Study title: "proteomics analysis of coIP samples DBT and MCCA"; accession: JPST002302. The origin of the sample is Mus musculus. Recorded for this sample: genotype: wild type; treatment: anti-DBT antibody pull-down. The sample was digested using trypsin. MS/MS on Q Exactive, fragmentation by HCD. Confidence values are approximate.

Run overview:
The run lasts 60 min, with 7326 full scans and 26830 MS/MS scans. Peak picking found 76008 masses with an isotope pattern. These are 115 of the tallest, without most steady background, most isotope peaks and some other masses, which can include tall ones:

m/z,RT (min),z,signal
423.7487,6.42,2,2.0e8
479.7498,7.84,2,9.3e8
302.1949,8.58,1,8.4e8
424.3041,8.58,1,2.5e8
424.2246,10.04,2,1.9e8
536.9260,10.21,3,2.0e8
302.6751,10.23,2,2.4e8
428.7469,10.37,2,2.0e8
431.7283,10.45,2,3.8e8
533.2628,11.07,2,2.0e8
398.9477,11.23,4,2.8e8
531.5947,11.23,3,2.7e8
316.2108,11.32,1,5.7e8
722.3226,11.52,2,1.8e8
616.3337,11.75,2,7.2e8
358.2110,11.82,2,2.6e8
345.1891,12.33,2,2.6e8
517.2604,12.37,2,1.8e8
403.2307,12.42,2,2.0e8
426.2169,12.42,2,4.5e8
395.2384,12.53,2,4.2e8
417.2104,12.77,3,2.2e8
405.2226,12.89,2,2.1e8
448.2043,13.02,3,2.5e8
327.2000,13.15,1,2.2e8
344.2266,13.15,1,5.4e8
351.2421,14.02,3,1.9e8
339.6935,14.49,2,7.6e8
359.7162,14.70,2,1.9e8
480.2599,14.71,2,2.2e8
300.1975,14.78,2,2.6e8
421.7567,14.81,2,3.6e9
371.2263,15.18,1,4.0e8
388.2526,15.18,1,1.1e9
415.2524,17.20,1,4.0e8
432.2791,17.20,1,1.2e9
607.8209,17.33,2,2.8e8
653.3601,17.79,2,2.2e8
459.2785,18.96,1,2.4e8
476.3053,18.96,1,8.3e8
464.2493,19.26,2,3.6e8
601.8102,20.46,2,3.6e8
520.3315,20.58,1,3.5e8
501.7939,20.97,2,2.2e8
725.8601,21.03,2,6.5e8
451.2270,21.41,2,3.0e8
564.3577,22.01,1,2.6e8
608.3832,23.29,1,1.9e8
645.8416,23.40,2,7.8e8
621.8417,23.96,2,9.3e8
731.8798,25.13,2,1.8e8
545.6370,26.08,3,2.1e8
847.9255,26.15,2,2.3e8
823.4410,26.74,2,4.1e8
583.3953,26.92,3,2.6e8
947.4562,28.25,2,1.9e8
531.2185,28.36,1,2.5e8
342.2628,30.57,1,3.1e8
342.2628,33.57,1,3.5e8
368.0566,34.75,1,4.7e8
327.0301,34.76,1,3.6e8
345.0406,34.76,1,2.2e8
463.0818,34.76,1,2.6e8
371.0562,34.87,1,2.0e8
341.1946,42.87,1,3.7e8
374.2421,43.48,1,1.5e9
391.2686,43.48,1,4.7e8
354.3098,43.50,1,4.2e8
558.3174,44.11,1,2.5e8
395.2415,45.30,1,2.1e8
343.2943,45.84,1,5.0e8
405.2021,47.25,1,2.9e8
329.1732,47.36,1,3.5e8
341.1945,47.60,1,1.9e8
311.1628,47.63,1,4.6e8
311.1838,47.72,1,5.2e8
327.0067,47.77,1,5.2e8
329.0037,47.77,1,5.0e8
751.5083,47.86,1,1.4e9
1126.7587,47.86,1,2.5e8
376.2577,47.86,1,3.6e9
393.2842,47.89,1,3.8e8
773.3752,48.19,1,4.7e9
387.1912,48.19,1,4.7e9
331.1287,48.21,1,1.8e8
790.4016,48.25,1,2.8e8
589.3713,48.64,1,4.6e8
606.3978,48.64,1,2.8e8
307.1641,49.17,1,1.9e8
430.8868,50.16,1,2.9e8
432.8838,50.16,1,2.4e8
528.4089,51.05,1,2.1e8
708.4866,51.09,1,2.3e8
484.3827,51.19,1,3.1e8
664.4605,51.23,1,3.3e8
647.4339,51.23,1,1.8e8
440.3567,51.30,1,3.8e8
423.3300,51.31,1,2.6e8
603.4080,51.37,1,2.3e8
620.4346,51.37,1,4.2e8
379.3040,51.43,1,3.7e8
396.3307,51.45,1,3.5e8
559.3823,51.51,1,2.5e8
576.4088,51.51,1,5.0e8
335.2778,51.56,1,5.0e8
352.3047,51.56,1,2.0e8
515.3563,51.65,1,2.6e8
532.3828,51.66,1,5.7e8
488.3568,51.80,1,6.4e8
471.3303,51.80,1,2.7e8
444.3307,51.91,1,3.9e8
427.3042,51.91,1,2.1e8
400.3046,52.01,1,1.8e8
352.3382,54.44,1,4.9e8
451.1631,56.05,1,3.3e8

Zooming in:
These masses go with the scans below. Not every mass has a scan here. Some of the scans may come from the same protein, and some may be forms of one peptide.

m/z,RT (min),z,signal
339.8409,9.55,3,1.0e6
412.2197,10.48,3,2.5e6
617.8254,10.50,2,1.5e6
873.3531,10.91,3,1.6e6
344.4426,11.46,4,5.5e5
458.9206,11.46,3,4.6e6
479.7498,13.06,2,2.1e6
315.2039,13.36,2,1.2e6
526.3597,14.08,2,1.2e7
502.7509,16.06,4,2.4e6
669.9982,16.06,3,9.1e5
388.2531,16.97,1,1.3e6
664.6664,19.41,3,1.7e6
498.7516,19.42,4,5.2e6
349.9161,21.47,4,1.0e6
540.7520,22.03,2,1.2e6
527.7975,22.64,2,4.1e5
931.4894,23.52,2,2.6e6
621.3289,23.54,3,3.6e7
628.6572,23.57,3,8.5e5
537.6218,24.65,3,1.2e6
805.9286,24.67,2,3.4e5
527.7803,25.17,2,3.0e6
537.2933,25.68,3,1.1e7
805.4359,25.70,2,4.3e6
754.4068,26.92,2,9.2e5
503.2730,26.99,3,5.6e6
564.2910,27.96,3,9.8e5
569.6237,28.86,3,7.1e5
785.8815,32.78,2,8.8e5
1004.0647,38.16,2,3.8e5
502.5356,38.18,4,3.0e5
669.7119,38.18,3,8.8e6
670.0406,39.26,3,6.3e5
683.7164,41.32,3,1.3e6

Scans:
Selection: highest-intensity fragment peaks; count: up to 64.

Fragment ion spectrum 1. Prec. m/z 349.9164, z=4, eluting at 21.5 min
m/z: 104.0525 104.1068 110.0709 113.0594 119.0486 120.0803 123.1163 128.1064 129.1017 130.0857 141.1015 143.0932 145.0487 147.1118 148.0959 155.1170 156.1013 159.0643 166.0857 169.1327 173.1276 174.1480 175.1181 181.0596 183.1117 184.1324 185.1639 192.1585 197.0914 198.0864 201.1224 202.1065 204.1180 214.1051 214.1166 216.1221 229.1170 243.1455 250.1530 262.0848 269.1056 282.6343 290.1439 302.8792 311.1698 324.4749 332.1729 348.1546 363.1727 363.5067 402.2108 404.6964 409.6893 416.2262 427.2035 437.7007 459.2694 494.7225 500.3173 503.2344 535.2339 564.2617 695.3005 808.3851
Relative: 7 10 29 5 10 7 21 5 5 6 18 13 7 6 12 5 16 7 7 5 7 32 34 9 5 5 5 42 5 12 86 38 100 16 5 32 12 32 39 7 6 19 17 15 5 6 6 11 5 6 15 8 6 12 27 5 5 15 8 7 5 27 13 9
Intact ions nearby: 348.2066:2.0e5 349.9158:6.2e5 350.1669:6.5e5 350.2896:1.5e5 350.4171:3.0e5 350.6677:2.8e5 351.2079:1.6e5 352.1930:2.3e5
Proposed sequence: DIVNM[+15.9949]LMHHDR [99%]
From: Glycogen phosphorylase, muscle form (Pygm, Q9WUB3)
Identified fragments: y1 (175.1181), y2 (290.1439), y3 (427.2035), y3++ (214.1051), y4 (564.2617), y4++ (282.6343), y5 (695.3005), y5++ (348.1546), y6 (808.3851), y6++ (404.6964), y8++ (535.2339), b2 (229.1170), y8-CH4SO++ (503.2344), a2 (201.1224), imm(M) (104.0525), imm(H) (110.0709)

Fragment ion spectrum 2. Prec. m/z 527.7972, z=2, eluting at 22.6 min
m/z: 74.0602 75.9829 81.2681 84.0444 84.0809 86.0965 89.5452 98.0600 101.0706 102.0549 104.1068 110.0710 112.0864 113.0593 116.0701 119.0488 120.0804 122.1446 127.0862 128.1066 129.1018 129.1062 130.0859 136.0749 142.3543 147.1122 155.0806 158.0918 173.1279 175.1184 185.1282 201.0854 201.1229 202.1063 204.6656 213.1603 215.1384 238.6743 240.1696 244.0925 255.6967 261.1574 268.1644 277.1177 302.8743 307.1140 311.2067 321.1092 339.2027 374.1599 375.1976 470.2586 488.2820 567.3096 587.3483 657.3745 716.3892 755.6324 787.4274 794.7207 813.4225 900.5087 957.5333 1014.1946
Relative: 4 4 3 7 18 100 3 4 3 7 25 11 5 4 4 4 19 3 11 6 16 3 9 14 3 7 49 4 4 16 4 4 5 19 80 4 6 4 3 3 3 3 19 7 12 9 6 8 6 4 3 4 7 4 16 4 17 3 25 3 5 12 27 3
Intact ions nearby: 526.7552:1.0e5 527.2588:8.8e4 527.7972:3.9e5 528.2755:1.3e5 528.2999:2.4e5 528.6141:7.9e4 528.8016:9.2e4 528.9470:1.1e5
Proposed sequence: PGLAEVIAER [99%]
From: Glycogen phosphorylase, muscle form (Pygm, Q9WUB3)
Identified fragments: y1 (175.1184), y3 (375.1976), y4 (488.2820), y5 (587.3483), y6 (716.3892), y7 (787.4274), y8 (900.5087), y9 (957.5333), b2 (155.0806), b3 (268.1644), b4 (339.2027), b6 (567.3096), y1-NH3 (158.0918), a2 (127.0862), a3 (240.1696), a4 (311.2067), int(LA) (185.1282), int(AE) (201.0854), int(VI) (213.1603), imm(E-H2O) (84.0444), imm(L/I) (86.0965), imm(E) (102.0549), imm(R-NH3) (112.0864)

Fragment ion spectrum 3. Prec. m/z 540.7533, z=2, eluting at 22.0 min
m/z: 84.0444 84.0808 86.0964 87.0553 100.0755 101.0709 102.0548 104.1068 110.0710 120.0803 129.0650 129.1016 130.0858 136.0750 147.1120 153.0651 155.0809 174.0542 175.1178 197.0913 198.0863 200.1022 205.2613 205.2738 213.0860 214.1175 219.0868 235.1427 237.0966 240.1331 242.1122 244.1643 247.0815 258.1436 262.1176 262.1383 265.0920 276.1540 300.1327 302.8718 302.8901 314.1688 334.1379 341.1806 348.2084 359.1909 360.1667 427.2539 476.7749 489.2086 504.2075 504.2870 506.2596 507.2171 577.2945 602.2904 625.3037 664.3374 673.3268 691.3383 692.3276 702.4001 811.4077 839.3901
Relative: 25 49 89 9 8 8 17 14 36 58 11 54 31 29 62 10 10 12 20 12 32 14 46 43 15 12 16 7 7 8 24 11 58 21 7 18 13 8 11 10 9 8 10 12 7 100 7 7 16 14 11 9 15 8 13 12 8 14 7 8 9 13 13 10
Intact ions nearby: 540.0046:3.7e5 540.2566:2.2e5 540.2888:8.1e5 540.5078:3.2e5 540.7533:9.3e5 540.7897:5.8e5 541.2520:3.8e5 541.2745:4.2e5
Proposed sequence: [+26.0157]-TNFDAFPDK [90%]
From: Glycogen phosphorylase, muscle form (Pygm, Q9WUB3)
Identified fragments: y1 (147.1120), y2 (262.1383), y3 (359.1909), y4 (506.2596), y5 (577.2945), y6 (692.3276), y7 (839.3901), b2 (242.1122), b4 (504.2075), y1-H2O (129.1016), y1-NH3 (130.0858), y3-H2O (341.1806), a1 (100.0755), a2 (214.1175), int(FDA) (334.1379), imm(K-NH3) (84.0808), imm(N) (87.0553), imm(F) (120.0803)

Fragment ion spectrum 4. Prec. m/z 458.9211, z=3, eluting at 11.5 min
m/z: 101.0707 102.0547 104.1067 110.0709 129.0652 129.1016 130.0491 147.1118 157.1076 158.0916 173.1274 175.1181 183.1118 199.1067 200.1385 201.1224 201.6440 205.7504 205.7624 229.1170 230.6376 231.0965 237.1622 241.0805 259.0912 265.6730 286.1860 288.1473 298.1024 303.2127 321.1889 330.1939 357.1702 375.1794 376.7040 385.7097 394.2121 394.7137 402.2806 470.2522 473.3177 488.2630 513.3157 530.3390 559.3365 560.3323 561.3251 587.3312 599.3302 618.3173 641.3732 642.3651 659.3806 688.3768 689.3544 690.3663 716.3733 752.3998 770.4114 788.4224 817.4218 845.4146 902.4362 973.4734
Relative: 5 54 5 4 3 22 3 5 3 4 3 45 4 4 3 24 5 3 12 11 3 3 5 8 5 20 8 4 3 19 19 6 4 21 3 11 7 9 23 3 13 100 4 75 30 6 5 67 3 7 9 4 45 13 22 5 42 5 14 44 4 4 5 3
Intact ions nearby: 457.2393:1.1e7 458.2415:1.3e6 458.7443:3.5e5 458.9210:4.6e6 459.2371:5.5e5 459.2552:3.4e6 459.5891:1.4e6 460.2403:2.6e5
Proposed sequence: RMSLVEEGAVKR [99%]
From: Glycogen phosphorylase, muscle form (Pygm, Q9WUB3)
Identified fragments: y1 (175.1181), y2 (303.2127), y3 (402.2806), y3++ (201.6440), y4 (473.3177), y4++ (237.1622), y5 (530.3390), y5++ (265.6730), y6 (659.3806), y6++ (330.1939), y7 (788.4224), y7++ (394.7137), b2 (288.1473), b3 (375.1794), b4 (488.2630), b5 (587.3312), b6 (716.3733), b7 (845.4146), b8 (902.4362), b9 (973.4734), y1-H2O (157.1076), y1-NH3 (158.0916), y2-NH3 (286.1860), y5-NH3 (513.3157), y6-H2O (641.3732), y6-H2O++ (321.1889), y7-H2O (770.4114), y7-H2O++ (385.7097), b3-H2O (357.1702), b4-H2O (470.2522), a5 (559.3365), a6 (688.3768), a7 (817.4218), int(GA-CO) (101.0707), int(GA) (129.0652), int(SL-CO) (173.1274), int(SL-H2O) (183.1118), int(SL) (201.1224), int(VE) (229.1170), int(EE-CO) (231.0965), int(EE-H2O) (241.0805), int(EE) (259.0912), imm(E) (102.0547)

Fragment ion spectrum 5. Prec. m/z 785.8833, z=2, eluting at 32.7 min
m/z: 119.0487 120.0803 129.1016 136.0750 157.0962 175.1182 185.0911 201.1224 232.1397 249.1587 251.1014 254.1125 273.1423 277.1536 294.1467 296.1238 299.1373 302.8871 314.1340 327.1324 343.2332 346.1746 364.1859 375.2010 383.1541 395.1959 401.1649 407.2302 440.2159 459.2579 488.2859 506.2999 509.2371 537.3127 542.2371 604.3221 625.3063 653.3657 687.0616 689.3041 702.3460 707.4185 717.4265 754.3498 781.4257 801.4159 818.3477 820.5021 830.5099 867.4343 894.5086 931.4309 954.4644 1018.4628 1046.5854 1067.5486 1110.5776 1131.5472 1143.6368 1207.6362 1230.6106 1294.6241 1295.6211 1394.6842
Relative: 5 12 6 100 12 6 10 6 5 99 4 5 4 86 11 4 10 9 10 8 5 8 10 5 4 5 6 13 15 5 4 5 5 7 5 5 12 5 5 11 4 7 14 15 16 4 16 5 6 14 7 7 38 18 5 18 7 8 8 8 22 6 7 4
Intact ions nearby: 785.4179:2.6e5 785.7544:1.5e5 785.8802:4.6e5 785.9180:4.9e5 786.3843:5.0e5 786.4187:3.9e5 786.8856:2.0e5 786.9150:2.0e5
Proposed sequence: IYYLSLEFYM[+15.9949]GR [99%]
From: Glycogen phosphorylase, muscle form (Pygm, Q9WUB3) (or a close relative)
Identified fragments: y1 (175.1182), y2 (232.1397), y4 (542.2371), y5 (689.3041), y6 (818.3477), y7 (931.4309), y8 (1018.4628), y9 (1131.5472), b2 (277.1536), b3 (440.2159), y5-CH4SO (625.3063), y6-CH4SO (754.3498), y6-NH3++ (401.1649), y7-CH4SO (867.4343), y8-CH4SO (954.4644), y9-CH4SO (1067.5486), y10-CH4SO (1230.6106), a2 (249.1587), int(LS) (201.1224), int(YY-CO) (299.1373), int(YY) (327.1324), int(YLS-H2O) (346.1746), int(YLS) (364.1859), imm(F) (120.0803), imm(Y) (136.0750)

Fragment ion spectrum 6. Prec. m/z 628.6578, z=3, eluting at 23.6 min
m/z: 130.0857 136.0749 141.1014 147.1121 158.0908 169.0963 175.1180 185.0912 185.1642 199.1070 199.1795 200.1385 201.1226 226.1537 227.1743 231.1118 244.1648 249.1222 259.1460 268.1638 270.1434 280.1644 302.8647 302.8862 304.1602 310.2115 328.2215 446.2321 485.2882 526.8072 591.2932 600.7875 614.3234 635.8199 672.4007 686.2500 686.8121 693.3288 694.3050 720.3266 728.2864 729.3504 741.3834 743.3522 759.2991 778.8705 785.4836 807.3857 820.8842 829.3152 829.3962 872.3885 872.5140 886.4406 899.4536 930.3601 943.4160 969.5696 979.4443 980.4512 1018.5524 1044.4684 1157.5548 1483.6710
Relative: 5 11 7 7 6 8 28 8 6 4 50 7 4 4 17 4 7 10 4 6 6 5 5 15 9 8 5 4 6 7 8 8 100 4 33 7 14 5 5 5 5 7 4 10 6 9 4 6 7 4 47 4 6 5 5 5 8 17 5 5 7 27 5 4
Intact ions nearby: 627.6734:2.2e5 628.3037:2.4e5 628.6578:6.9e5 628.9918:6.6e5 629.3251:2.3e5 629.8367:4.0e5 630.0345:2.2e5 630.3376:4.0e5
Proposed sequence: LITAIGDVVNHDPAVGDR + a sodium ion in place of a proton (+21.982 Da) (site open) [90%]
From: Glycogen phosphorylase, muscle form (Pygm, Q9WUB3)
Identified fragments: y1 (175.1180), y4 (446.2321), y6 (614.3234), y7 (729.3504), y9 (980.4512), y13++ (686.8121), y14++ (743.3522), y15++ (778.8705), y16++ (829.3962), b2 (227.1743), b3 (328.2215), b10 (1018.5524), b12++ (635.8199), y1-NH3 (158.0908), y16-NH3++ (820.8842), b3-H2O (310.2115), a2 (199.1795), int(PA-CO) (141.1014), int(PA) (169.0963), int(PAV) (268.1638)

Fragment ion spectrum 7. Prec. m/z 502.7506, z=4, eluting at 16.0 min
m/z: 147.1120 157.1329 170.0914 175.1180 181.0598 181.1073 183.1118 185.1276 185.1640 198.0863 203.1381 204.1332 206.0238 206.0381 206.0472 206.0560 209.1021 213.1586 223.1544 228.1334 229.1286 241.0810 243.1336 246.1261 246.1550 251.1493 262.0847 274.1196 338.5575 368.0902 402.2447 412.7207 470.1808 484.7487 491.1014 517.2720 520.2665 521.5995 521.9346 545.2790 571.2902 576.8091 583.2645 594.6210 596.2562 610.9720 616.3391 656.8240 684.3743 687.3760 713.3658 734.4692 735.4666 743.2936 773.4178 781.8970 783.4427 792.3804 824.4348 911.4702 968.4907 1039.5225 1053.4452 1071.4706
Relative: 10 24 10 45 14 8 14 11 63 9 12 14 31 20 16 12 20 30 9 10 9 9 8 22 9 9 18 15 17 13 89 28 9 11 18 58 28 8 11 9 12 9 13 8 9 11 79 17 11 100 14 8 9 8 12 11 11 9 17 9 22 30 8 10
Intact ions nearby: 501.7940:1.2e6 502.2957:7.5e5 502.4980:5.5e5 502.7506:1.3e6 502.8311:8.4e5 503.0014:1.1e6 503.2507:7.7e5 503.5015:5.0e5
Proposed sequence: INM[+15.9949]AHLC[+57.0215]IAGSHAVN[+0.9840]GVAR [99%]
From: Glycogen phosphorylase, muscle form (Pygm, Q9WUB3)
Identified fragments: y1 (175.1180), y2 (246.1550), y4 (402.2447), y5 (517.2720), y6 (616.3391), y7 (687.3760), y8 (824.4348), y8++ (412.7207), y9 (911.4702), y10 (968.4907), y10++ (484.7487), y11 (1039.5225), y11++ (520.2665), y12++ (576.8091), y13++ (656.8240), y14++ (713.3658), y15++ (781.8970), y15+++ (521.5995), y16+++ (545.2790), b2 (228.1334), b5 (583.2645), y2-NH3 (229.1286), b7-CH4SO (792.3804), int(IA-CO) (157.1329), int(AH-CO) (181.1073), int(IA) (185.1276), int(AH) (209.1021), int(HL-CO) (223.1544), int(LC[+57.0215]-CO) (246.1261), int(HL) (251.1493), int(NM[+15.9949]) (262.0847), int(LC[+57.0215]) (274.1196), int(NM[+15.9949]AH) (470.1808), y15+++ isotope (521.9346)

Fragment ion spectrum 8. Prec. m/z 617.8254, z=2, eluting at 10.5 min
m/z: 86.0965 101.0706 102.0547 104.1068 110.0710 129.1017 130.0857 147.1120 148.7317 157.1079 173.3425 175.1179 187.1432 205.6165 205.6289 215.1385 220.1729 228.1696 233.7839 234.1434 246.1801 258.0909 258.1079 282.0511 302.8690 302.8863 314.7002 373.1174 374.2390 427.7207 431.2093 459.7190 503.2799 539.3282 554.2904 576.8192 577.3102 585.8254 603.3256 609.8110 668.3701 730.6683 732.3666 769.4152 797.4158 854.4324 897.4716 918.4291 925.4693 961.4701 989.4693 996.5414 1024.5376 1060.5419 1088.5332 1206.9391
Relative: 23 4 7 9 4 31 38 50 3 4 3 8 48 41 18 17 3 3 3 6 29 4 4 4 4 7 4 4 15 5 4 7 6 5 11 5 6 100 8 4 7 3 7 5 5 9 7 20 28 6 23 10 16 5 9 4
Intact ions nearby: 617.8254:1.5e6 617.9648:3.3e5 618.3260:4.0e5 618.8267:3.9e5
Proposed sequence: RM[+15.9949]SLVEEGAVK [99%]
From: Glycogen phosphorylase, muscle form (Pygm, Q9WUB3)
Identified fragments: y1 (147.1120), y2 (246.1801), y4 (374.2390), y5 (503.2799), b5 (603.3256), b6 (732.3666), b7++ (431.2093), b8 (918.4291), b8++ (459.7190), b9 (989.4693), b10 (1088.5332), y1-H2O (129.1017), y1-NH3 (130.0857), y2-H2O (228.1696), b5-CH4SO (539.3282), b6-CH4SO (668.3701), b7-CH4SO (797.4158), b8-CH4SO (854.4324), b9-CH4SO (925.4693), b10-CH4SO (1024.5376), a9 (961.4701), a10 (1060.5419), p-CH4SO++ (585.8254), int(EGA) (258.1079), imm(L/I) (86.0965), imm(E) (102.0547)

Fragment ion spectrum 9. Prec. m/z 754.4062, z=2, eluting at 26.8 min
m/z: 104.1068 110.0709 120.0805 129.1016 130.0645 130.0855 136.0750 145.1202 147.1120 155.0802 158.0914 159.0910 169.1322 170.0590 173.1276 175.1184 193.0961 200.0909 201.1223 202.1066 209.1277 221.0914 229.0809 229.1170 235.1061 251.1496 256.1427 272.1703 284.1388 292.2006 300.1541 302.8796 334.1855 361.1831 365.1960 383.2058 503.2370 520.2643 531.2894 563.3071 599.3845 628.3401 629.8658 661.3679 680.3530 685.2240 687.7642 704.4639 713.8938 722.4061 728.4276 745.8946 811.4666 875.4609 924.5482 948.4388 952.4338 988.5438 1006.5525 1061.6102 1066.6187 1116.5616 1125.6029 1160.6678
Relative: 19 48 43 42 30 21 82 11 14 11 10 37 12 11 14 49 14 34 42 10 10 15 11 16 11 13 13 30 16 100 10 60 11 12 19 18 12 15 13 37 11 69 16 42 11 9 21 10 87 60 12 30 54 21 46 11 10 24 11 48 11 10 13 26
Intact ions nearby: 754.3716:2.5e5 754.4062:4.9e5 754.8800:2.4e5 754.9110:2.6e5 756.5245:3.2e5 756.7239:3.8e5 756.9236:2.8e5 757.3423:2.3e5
Proposed sequence: WPVHLM[+15.9949]ETLLPR [99%]
From: Glycogen phosphorylase, muscle form (Pygm, Q9WUB3)
Identified fragments: y1 (175.1184), y2 (272.1703), y5 (599.3845), y6 (728.4276), y7 (875.4609), y8 (988.5438), y9 (1125.6029), y9++ (563.3071), y11++ (661.3679), b2 (284.1388), b3 (383.2058), b4 (520.2643), y1-NH3 (158.0914), y7-CH4SO (811.4666), y8-CH4SO (924.5482), y9-CH4SO (1061.6102), y10-CH4SO (1160.6678), b3-H2O (365.1960), a2 (256.1427), p-CH4SO++ (722.4061), p-NH3++ (745.8946), int(PVH) (334.1855), imm(H) (110.0709), imm(W) (159.0910)

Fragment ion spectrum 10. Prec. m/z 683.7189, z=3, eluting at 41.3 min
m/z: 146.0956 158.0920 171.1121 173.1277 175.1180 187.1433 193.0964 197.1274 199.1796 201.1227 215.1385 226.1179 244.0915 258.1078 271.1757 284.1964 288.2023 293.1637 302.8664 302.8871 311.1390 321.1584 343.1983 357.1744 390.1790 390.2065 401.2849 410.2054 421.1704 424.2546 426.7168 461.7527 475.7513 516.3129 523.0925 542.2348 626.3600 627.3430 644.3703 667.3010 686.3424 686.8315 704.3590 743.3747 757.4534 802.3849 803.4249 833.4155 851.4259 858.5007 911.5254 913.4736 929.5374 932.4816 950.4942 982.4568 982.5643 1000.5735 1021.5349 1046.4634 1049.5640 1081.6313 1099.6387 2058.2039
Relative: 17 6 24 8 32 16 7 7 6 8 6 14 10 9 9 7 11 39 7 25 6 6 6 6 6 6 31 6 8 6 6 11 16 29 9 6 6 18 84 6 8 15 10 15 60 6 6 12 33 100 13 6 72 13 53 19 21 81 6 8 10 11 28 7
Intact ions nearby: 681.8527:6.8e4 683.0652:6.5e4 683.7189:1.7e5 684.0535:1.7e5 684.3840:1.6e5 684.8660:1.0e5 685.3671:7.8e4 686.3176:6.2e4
Proposed sequence: LK[+42.0106]QEYFVVAATLQDIIR [55%]; [+42.0106]-LKQEYFVVAATLQDIIR [40%]
These differ only in where the modification sits.
From: Glycogen phosphorylase, muscle form (Pygm, Q9WUB3) (or a close relative)
Identified fragments, assuming the first: y1 (175.1180), y2 (288.2023), y3 (401.2849), y4 (516.3129), y5 (644.3703), y6 (757.4534), y7 (858.5007), y8 (929.5374), y9 (1000.5735), y10 (1099.6387), b2 (284.1964), b5 (704.3590), b6 (851.4259), b7 (950.4942), b7++ (475.7513), b8 (1049.5640), y1-NH3 (158.0920), y2-NH3 (271.1757), y5-H2O (626.3600), y5-NH3 (627.3430), y8-H2O (911.5254), y9-H2O (982.5643), y10-H2O (1081.6313), b5-H2O (686.3424), b6-H2O (833.4155), b7-H2O (932.4816), int(VA) (171.1121), int(TL-CO) (187.1433), int(TL-H2O) (197.1274), int(TL) (215.1385), int(QD) (244.0915), int(QE) (258.1078), int(YF) (311.1390), int(TLQ) (343.1983), int(LQD) (357.1744), int(YFV) (410.2054), int(QEY) (421.1704)

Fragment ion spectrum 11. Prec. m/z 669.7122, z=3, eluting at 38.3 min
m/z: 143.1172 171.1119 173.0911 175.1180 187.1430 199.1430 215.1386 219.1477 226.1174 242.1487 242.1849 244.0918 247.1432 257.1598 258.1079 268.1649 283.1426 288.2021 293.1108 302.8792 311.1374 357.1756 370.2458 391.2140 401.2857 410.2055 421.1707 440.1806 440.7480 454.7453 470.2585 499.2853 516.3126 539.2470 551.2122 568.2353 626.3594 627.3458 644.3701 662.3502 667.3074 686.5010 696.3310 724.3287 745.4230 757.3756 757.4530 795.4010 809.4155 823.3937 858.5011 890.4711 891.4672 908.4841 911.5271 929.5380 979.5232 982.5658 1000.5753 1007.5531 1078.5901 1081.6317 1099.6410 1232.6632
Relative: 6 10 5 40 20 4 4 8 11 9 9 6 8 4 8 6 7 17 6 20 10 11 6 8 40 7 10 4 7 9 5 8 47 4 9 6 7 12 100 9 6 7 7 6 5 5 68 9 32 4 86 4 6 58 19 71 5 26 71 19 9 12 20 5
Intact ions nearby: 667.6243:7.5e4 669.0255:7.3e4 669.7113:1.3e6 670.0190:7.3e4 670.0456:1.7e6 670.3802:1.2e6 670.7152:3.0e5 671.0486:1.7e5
Proposed sequence: LKQEYFVVAATLQDIIR [99%]
From: Glycogen phosphorylase, muscle form (Pygm, Q9WUB3) (or a close relative)
Identified fragments: y1 (175.1180), y2 (288.2021), y3 (401.2857), y4 (516.3126), y5 (644.3701), y6 (757.4530), y7 (858.5011), y8 (929.5380), y9 (1000.5753), y10 (1099.6410), b2 (242.1849), b3 (370.2458), b4 (499.2853), b5 (662.3502), b6 (809.4155), b7 (908.4841), b7++ (454.7453), b8 (1007.5531), b9 (1078.5901), y5-H2O (626.3594), y5-NH3 (627.3458), y8-H2O (911.5271), y9-H2O (982.5658), y10-H2O (1081.6317), b7-H2O (890.4711), b11-H2O (1232.6632), int(VA-CO) (143.1172), int(VA) (171.1119), int(AT) (173.0911), int(TL-CO) (187.1430), int(VV) (199.1430), int(TL) (215.1386), int(FV-CO) (219.1477), int(LQ) (242.1487), int(QD) (244.0918), int(FV) (247.1432), int(KQ) (257.1598), int(QE) (258.1079), int(YF-CO) (283.1426), int(EY) (293.1108), int(YF) (311.1374), int(LQD) (357.1756), int(YFV) (410.2055), int(QEY) (421.1707), int(EYF) (440.1806), int(LQDI) (470.2585), int(EYFV) (539.2470), int(QEYF) (568.2353)

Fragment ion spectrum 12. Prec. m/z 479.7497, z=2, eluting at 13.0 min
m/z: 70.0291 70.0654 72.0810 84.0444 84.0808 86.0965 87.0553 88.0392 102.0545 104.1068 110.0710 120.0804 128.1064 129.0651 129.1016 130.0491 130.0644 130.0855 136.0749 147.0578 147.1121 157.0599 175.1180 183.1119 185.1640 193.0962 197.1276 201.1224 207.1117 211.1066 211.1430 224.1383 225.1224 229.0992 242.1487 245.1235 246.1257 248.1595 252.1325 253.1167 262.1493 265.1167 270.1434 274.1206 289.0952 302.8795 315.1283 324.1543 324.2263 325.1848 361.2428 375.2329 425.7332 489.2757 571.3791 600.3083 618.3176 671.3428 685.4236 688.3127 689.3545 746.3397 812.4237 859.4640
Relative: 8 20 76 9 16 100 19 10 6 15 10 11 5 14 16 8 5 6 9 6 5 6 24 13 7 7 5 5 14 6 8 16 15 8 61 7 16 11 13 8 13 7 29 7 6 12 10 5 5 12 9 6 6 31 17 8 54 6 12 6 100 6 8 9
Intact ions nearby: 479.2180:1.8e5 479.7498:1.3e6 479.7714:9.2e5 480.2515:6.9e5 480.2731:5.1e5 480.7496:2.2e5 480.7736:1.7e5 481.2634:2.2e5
Proposed sequence: [+42.0106]-NLAENISR [80%]
From: Glycogen phosphorylase, muscle form (Pygm, Q9WUB3) (or a close relative), if the peptide is right
Identified fragments: y1 (175.1180), y2 (262.1493), y3 (375.2329), y4 (489.2757), y5 (618.3176), y6 (689.3545), b1 (157.0599), b2 (270.1434), y2-NH3 (245.1235), y5-H2O (600.3083), y6-H2O (671.3428), b2-H2O (252.1325), b2-NH3 (253.1167), b3-NH3 (324.1543), a1 (129.0651), a2 (242.1487), int(IS-H2O) (183.1119), int(IS) (201.1224), int(AEN) (315.1283), imm(E-H2O) (84.0444), imm(L/I) (86.0965), imm(N) (87.0553), imm(E) (102.0545)

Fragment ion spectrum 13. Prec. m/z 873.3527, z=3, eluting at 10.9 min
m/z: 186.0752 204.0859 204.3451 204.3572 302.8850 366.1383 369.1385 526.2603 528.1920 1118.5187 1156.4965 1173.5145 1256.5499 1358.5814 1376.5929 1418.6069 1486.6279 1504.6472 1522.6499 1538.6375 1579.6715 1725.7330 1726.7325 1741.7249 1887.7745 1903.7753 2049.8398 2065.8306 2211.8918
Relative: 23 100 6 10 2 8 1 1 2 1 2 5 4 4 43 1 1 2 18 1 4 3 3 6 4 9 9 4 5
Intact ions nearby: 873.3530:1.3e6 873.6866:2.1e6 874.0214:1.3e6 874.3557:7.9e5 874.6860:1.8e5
Proposed sequence: unknown

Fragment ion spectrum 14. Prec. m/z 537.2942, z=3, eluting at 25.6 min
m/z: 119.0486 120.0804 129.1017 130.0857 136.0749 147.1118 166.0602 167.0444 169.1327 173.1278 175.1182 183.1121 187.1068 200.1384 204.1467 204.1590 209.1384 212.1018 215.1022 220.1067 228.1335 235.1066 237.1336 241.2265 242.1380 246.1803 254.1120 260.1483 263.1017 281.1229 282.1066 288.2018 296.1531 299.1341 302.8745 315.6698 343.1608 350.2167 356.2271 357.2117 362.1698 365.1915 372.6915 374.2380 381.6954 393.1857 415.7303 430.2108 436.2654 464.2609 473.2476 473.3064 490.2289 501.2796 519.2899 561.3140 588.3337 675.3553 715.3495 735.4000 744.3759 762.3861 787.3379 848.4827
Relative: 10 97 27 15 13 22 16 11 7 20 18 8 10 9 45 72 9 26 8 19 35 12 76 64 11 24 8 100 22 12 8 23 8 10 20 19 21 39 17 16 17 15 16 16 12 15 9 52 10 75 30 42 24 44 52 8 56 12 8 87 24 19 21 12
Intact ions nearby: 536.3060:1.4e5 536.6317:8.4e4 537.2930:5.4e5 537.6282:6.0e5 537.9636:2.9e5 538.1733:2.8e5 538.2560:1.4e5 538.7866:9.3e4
Proposed sequence: VHINPNSLFDVQVK [99%]
From: Glycogen phosphorylase, muscle form (Pygm, Q9WUB3)
Identified fragments: y1 (147.1118), y2 (246.1803), y3 (374.2380), y4 (473.3064), y5 (588.3337), y6 (735.4000), y7 (848.4827), b2 (237.1336), b3 (350.2167), b4 (464.2609), b5 (561.3140), b6 (675.3553), b7 (762.3861), b7++ (381.6954), y1-H2O (129.1017), y1-NH3 (130.0857), y3-H2O (356.2271), y3-NH3 (357.2117), b7-H2O (744.3759), b7-H2O++ (372.6915), a2 (209.1384), a4 (436.2654), int(DV-CO) (187.1068), int(IN-CO) (200.1384), int(NP) (212.1018), int(DV) (215.1022), int(IN) (228.1335), int(FD-CO) (235.1066), int(FD) (263.1017), int(PNS-H2O) (281.1229), int(PNS) (299.1341), int(DVQ) (343.1608), int(FDV) (362.1698), int(HIN) (365.1915), int(FDVQ) (490.2289), imm(F) (120.0804)

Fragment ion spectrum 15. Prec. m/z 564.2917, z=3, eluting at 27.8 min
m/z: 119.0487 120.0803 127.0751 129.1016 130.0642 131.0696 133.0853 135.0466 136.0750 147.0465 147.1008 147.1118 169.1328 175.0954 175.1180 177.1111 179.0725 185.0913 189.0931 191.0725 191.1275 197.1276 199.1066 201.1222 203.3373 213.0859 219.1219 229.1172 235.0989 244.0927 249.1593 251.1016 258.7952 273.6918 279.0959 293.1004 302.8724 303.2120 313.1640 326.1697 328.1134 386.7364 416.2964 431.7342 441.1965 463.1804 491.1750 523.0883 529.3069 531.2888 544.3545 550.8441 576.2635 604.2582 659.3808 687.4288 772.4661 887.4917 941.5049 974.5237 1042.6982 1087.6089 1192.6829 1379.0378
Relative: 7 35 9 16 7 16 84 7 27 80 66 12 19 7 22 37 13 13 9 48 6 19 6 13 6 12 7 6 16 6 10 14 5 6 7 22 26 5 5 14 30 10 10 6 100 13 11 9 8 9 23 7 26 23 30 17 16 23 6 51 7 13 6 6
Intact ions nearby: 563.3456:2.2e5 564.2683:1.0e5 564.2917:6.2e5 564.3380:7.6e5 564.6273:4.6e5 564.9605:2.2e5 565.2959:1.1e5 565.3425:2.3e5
Proposed sequence: [+26.0157]-IGEDYISDLDQLRK [90%]
From: Glycogen phosphorylase, muscle form (Pygm, Q9WUB3)
Identified fragments: y1 (147.1118), y2 (303.2120), y3 (416.2964), y4 (544.3545), y5 (659.3808), y6 (772.4661), y6++ (386.7364), y7 (887.4917), y8 (974.5237), y9 (1087.6089), b2 (197.1276), b3 (326.1697), b4 (441.1965), b5 (604.2582), y1-H2O (129.1016), a2 (169.1328), a5 (576.2635), imm(Y) (136.0750)

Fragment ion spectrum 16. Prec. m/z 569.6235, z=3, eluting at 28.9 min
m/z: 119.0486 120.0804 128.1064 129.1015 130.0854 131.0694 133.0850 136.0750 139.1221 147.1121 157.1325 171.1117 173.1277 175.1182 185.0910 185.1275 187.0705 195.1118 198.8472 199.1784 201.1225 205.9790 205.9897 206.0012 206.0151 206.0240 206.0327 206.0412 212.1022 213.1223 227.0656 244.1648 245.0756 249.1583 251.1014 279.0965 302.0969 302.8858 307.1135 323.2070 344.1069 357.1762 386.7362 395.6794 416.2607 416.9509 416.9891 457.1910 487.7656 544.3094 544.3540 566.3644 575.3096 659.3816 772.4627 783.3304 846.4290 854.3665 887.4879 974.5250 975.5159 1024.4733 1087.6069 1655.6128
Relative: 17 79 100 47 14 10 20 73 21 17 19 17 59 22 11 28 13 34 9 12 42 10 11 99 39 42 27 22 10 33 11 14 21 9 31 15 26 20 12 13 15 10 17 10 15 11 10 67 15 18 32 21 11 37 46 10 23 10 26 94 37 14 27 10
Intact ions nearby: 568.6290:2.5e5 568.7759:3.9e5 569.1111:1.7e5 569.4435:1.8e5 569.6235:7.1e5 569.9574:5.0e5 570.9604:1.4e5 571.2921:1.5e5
Compared with scan 15, the neutral mass is about 16.00 Da heavier. Shared peaks include scan 15's y1, y4, y5, y6, y6++, y7, y8 and y9. Moved by the same mass: that scan's b2 to 213.1223, b4 to 457.1910.
Proposed sequence: [+42.0106]-IGEDYISDLDQLRK [85%]
From: Glycogen phosphorylase, muscle form (Pygm, Q9WUB3)
Identified fragments: y1 (147.1121), y4 (544.3540), y5 (659.3816), y6 (772.4627), y6++ (386.7362), y7 (887.4879), y8 (974.5250), y8++ (487.7656), y9 (1087.6069), y9++ (544.3094), b2 (213.1223), b4 (457.1910), y1-H2O (129.1015), y1-NH3 (130.0854), b2-H2O (195.1118), a1 (128.1064), a2 (185.1275), int(GED) (302.0969), int(LDQ) (357.1762), imm(Y) (136.0750)

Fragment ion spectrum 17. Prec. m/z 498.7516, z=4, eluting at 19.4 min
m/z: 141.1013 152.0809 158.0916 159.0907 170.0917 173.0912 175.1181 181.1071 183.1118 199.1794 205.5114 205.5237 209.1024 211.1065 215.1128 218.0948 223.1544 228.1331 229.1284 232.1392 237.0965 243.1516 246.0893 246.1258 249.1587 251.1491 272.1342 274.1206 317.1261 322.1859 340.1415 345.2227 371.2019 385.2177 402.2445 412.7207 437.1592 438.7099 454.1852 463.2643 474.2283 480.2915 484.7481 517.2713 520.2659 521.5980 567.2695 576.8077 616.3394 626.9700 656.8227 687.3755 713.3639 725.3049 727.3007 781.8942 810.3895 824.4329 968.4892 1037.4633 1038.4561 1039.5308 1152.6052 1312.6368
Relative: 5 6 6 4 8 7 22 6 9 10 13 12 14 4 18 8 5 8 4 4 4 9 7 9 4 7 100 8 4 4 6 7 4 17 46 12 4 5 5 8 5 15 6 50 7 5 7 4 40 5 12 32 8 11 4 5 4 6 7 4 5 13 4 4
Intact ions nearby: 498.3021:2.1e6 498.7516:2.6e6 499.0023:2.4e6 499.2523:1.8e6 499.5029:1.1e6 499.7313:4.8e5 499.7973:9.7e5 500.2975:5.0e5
Against scan 7, this peptide measures about 16.00 Da lighter. Shared peaks include that scan's y10++, y11, y11++, y12++, y13++, y14++, y15++ and y15+++. Moved by the same mass: scan 7's b5 to 567.2695.
Proposed sequence: INMAHLC[+57.0215]IAGSHAVN[+0.9840]GVAR [99%]
From: Glycogen phosphorylase, muscle form (Pygm, Q9WUB3)
Identified fragments: y1 (175.1181), y3 (345.2227), y4 (402.2445), y5 (517.2713), y6 (616.3394), y7 (687.3755), y8 (824.4329), y8++ (412.7207), y10 (968.4892), y10++ (484.7481), y11 (1039.5308), y11++ (520.2659), y12 (1152.6052), y12++ (576.8077), y13 (1312.6368), y13++ (656.8227), y14++ (713.3639), y15++ (781.8942), y15+++ (521.5980), y18+++ (626.9700), b2 (228.1331), b5 (567.2695), y1-NH3 (158.0916), y2-NH3 (229.1284), y4-NH3 (385.2177), b2-NH3 (211.1065), int(AH-CO) (181.1071), int(AH) (209.1024), int(NM-CO) (218.0948), int(HL-CO) (223.1544), int(NM) (246.0893), int(LC[+57.0215]-CO) (246.1258), int(HL) (251.1491), int(LC[+57.0215]) (274.1206), int(NMA) (317.1261), int(AHL) (322.1859), int(MAH) (340.1415), int(NMAH) (454.1852)

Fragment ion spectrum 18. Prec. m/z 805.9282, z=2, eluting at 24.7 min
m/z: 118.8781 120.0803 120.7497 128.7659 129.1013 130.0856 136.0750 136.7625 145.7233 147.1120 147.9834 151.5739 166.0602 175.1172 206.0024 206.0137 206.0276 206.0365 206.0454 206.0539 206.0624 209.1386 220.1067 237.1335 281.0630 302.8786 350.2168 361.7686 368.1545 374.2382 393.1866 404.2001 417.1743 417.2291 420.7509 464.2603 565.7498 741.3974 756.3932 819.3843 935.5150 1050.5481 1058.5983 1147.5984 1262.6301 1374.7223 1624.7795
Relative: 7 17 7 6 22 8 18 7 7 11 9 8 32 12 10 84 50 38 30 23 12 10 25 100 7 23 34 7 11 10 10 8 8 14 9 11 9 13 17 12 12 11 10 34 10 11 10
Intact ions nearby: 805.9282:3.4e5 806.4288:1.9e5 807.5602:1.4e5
Relative to scan 14, the neutral mass is about 0.98 Da heavier. The peaks in common include that scan's b2, b3, b4, y1 and y3.
Proposed sequence: VHINPN[+0.9840]SLFDVQVK [98%]
From: Glycogen phosphorylase, muscle form (Pygm, Q9WUB3)
Identified fragments: y1 (147.1120), y3 (374.2382), y8 (935.5150), y9 (1050.5481), y10 (1147.5984), y12 (1374.7223), y13++ (756.3932), b2 (237.1335), b3 (350.2168), b4 (464.2603), y1-H2O (129.1013), y1-NH3 (130.0856), a2 (209.1386), imm(F) (120.0803)

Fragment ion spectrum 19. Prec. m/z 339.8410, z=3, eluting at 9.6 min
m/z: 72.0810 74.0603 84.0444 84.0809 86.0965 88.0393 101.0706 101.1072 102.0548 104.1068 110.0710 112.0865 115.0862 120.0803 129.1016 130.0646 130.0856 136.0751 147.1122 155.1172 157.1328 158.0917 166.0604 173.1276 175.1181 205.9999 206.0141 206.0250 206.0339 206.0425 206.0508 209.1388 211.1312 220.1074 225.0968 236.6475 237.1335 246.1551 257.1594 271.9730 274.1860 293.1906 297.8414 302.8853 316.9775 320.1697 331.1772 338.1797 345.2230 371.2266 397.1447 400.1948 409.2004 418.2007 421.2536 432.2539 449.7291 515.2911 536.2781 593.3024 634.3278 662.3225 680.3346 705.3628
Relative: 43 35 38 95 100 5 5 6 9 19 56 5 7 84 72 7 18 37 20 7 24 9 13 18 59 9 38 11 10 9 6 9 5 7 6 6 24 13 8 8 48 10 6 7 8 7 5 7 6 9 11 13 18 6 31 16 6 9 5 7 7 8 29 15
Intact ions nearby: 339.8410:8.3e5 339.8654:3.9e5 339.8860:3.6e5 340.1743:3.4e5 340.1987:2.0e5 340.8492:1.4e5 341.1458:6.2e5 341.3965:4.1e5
Proposed sequence: TVHSGDFVR [99%]
From: Peptidyl-prolyl cis-trans isomerase FKBP9 (Fkbp9, Q9Z247)
Identified fragments: y1 (175.1181), y2 (274.1860), y3 (421.2536), y3++ (211.1312), y4 (536.2781), y5 (593.3024), y6 (680.3346), y7++ (409.2004), b3 (338.1797), y1-NH3 (158.0917), y2-NH3 (257.1594), y6-H2O (662.3225), y7-H2O++ (400.1948), y8-H2O++ (449.7291), b3-H2O (320.1697), a1 (74.0603), a2 (173.1276), int(HSGD) (397.1447), imm(V) (72.0810), imm(D) (88.0393), imm(H) (110.0710), imm(R-NH3) (112.0865), imm(F) (120.0803)

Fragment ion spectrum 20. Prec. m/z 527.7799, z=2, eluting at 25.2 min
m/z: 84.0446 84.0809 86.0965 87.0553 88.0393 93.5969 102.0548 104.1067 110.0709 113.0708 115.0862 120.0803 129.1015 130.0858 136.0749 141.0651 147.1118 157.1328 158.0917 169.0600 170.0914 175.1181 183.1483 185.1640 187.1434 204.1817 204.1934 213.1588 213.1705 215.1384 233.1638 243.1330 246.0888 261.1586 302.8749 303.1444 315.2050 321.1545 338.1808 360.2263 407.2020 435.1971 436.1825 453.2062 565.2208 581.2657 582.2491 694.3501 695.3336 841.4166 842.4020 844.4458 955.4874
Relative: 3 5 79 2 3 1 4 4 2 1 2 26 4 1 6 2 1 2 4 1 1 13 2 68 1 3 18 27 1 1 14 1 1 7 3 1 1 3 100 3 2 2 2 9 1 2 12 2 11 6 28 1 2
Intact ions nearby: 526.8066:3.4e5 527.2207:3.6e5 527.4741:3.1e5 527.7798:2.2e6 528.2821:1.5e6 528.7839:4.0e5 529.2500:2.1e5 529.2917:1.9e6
Proposed sequence: VIFLEN[+0.9840]YR [99%]
From: Glycogen phosphorylase, muscle form (Pygm, Q9WUB3) (or a close relative)
Identified fragments: y1 (175.1181), y2 (338.1808), y3 (453.2062), y4 (582.2491), y5 (695.3336), y6 (842.4020), y7 (955.4874), b2 (213.1588), b3 (360.2263), y1-NH3 (158.0917), y2-NH3 (321.1545), y3-H2O (435.1971), y3-NH3 (436.1825), y4-NH3 (565.2208), a2 (185.1640), int(LE-CO) (215.1384), int(IF-CO) (233.1638), int(LE) (243.1330), int(IF) (261.1586), imm(E-H2O) (84.0446), imm(L/I) (86.0965), imm(E) (102.0548), imm(F) (120.0803), imm(Y) (136.0749)

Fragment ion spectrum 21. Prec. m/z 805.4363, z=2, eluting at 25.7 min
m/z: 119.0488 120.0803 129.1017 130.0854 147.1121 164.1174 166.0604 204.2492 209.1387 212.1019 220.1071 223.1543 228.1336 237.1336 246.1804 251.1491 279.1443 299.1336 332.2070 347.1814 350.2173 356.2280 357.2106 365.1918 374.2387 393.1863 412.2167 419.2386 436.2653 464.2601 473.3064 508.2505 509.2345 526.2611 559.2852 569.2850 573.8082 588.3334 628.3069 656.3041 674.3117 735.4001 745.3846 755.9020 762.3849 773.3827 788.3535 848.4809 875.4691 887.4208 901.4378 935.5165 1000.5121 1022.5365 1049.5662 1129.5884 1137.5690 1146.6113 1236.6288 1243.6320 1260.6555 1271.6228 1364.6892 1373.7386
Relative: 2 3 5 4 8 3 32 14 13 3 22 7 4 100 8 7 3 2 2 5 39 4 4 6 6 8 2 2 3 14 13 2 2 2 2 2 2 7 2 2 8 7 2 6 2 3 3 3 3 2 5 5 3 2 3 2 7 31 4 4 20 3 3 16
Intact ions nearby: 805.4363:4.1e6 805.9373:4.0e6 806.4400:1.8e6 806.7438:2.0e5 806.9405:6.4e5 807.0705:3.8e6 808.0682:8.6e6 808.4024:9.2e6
The same neutral mass as scan 14, at another charge and at about the same time. Recurring here: scan 14's b7, y1, y2, y3, y4, y5, y6 and y7.
Proposed sequence: VHINPNSLFDVQVK [99%]
From: Glycogen phosphorylase, muscle form (Pygm, Q9WUB3)
Identified fragments: y1 (147.1121), y2 (246.1804), y3 (374.2387), y4 (473.3064), y5 (588.3334), y6 (735.4001), y7 (848.4809), y8 (935.5165), y9 (1049.5662), y10 (1146.6113), y10++ (573.8082), y11 (1260.6555), y12 (1373.7386), y13++ (755.9020), b2 (237.1336), b3 (350.2173), b4 (464.2601), b7 (762.3849), b8 (875.4691), b9 (1022.5365), b10 (1137.5690), b10++ (569.2850), b11 (1236.6288), b12 (1364.6892), y1-H2O (129.1017), y1-NH3 (130.0854), y3-H2O (356.2280), y3-NH3 (357.2106), y10-NH3 (1129.5884), y11-NH3 (1243.6320), b3-H2O (332.2070), a2 (209.1387), a4 (436.2653), int(NP) (212.1019), int(HI-CO) (223.1543), int(IN) (228.1336), int(HI) (251.1491), int(PNS) (299.1336), int(HIN) (365.1918), int(PNSL) (412.2167), int(PNSLF) (559.2852), int(PNSLFD) (674.3117), imm(F) (120.0803)

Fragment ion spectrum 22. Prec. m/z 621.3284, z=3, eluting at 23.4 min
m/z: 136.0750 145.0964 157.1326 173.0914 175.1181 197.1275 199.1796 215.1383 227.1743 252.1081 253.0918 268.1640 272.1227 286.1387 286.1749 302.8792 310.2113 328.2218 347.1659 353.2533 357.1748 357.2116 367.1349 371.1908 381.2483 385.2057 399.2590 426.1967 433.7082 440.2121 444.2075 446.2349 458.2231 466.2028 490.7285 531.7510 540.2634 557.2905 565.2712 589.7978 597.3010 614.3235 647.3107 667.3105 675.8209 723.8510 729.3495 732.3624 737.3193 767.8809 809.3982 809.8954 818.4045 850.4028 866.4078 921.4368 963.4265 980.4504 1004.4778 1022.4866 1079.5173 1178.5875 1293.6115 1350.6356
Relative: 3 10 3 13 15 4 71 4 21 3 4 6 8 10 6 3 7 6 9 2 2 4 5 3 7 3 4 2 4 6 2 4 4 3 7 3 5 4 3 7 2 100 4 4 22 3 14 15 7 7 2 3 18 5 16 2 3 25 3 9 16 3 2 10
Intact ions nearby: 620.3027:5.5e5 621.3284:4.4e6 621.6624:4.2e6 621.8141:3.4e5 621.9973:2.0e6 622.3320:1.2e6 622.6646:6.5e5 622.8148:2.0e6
Against scan 6, this peptide measures about 21.99 Da lighter. Shared peaks include that scan's b2, b3, y1, y4, y6, y7 and y9. Moved by the same mass, divided by the ion's charge: scan 6's y13++ to 675.8209, y14++ to 732.3624, y15++ to 767.8809, y16++ to 818.4045.
Proposed sequence: LITAIGDVVNHDPAVGDR [99%]
From: Glycogen phosphorylase, muscle form (Pygm, Q9WUB3)
Identified fragments: y1 (175.1181), y3 (347.1659), y4 (446.2349), y6 (614.3235), y7 (729.3495), y8 (866.4078), y8++ (433.7082), y9 (980.4504), y9++ (490.7285), y10 (1079.5173), y10++ (540.2634), y11 (1178.5875), y11++ (589.7978), y12 (1293.6115), y12++ (647.3107), y13 (1350.6356), y13++ (675.8209), y14++ (732.3624), y15++ (767.8809), y16++ (818.4045), b2 (227.1743), b3 (328.2218), b4 (399.2590), y6-NH3 (597.3010), y9-NH3 (963.4265), y10-NH3++ (531.7510), y13-NH3++ (667.3105), y14-NH3++ (723.8510), y16-H2O++ (809.3982), y16-NH3++ (809.8954), b3-H2O (310.2113), b4-H2O (381.2483), a2 (199.1796), int(TA-CO) (145.0964), int(TA) (173.0914), int(IT-H2O) (197.1275), int(IT) (215.1383), int(NH) (252.1081), int(HD) (253.0918), int(PAV) (268.1640), int(GDV) (272.1227), int(IGD) (286.1387), int(ITA) (286.1749), int(AIGD) (357.1748), int(NHD) (367.1349), int(GDVV) (371.1908), int(IGDV) (385.2057), int(PAVGD) (440.2121), int(VNHD) (466.2028)

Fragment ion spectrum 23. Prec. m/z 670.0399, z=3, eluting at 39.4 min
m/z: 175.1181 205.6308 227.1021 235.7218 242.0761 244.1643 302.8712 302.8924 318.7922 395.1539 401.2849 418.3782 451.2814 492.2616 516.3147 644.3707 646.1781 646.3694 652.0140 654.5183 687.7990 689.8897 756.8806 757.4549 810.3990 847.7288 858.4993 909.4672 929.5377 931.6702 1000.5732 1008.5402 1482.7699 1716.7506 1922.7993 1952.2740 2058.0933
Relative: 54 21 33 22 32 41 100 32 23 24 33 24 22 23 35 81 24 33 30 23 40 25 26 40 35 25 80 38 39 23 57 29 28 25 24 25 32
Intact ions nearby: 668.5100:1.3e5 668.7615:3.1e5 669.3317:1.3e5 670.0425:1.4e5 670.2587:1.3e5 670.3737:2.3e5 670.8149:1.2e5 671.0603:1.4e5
Compared with scan 11, this peptide measures about 0.98 Da heavier. Recurring here: scan 11's y1, y3, y4, y5, y6, y7, y8 and y9. Shifted by that mass: that scan's b6 to 810.3990, b7 to 909.4672, b8 to 1008.5402.
Proposed sequence: LKQ[+0.9840]EYFVVAATLQDIIR [90%]
From: Glycogen phosphorylase, muscle form (Pygm, Q9WUB3) (or a close relative)
Identified fragments: y1 (175.1181), y3 (401.2849), y4 (516.3147), y5 (644.3707), y6 (757.4549), y7 (858.4993), y8 (929.5377), y9 (1000.5732), b6 (810.3990), b7 (909.4672), b8 (1008.5402)

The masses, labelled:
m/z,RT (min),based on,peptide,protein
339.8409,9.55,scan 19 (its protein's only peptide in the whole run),TVHSGDFVR,Fkbp9 (rests on one peptide)
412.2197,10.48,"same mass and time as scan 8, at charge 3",RM[+15.9949]SLVEEGAVK,Pygm
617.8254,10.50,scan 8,RM[+15.9949]SLVEEGAVK,Pygm
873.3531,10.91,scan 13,unlabelled,-
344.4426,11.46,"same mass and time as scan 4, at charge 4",RMSLVEEGAVKR,Pygm
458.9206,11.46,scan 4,RMSLVEEGAVKR,Pygm
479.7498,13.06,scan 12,[+42.0106]-NLAENISR (uncertain),"Pygm (or a close relative), if the peptide is right"
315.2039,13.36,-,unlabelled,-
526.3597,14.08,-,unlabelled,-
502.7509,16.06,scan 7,INM[+15.9949]AHLC[+57.0215]IAGSHAVN[+0.9840]GVAR,Pygm
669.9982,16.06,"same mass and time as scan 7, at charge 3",INM[+15.9949]AHLC[+57.0215]IAGSHAVN[+0.9840]GVAR,Pygm
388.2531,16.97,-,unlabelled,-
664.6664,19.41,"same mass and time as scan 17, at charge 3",INMAHLC[+57.0215]IAGSHAVN[+0.9840]GVAR,Pygm
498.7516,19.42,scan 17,INMAHLC[+57.0215]IAGSHAVN[+0.9840]GVAR,Pygm
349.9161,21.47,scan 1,DIVNM[+15.9949]LMHHDR,Pygm
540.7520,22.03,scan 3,[+26.0157]-TNFDAFPDK,Pygm
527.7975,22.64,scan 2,PGLAEVIAER,Pygm
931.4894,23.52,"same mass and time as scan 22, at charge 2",LITAIGDVVNHDPAVGDR,Pygm
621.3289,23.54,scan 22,LITAIGDVVNHDPAVGDR,Pygm
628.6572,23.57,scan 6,"LITAIGDVVNHDPAVGDR, carrying a sodium ion in place of a proton (+21.982 Da) at an undetermined site",Pygm
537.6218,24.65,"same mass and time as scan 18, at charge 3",VHINPN[+0.9840]SLFDVQVK,Pygm
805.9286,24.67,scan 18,VHINPN[+0.9840]SLFDVQVK,Pygm
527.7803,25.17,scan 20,VIFLEN[+0.9840]YR,Pygm (or a close relative)
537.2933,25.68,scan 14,VHINPNSLFDVQVK,Pygm
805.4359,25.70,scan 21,VHINPNSLFDVQVK,Pygm
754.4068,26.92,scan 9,WPVHLM[+15.9949]ETLLPR,Pygm
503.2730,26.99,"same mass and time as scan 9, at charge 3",WPVHLM[+15.9949]ETLLPR,Pygm
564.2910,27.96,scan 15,[+26.0157]-IGEDYISDLDQLRK,Pygm
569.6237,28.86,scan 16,[+42.0106]-IGEDYISDLDQLRK,Pygm
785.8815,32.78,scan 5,IYYLSLEFYM[+15.9949]GR,Pygm (or a close relative)
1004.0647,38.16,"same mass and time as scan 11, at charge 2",LKQEYFVVAATLQDIIR,Pygm (or a close relative)
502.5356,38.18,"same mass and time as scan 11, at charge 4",LKQEYFVVAATLQDIIR,Pygm (or a close relative)
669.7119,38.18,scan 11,LKQEYFVVAATLQDIIR,Pygm (or a close relative)
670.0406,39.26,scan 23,LKQ[+0.9840]EYFVVAATLQDIIR,Pygm (or a close relative)
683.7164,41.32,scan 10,LK[+42.0106]QEYFVVAATLQDIIR (site uncertain),Pygm (or a close relative)

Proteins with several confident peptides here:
- Scans 1, 2, 3, 4, 5, 6, 7, 8, 9, 10, 11, 14, 15, 16, 17, 18, 20, 21, 22 and 23: 13 peptides of Glycogen phosphorylase, muscle form (Pygm, Q9WUB3). These scans cover residues 83-94, 294-310, 325-333, 388-399, 428-458, 498-521, 556-569, 623-640, 643-650 and 761-771 of its 842 residues. 3 of the peptides could also come from a close relative. Scan 12 may belong here too.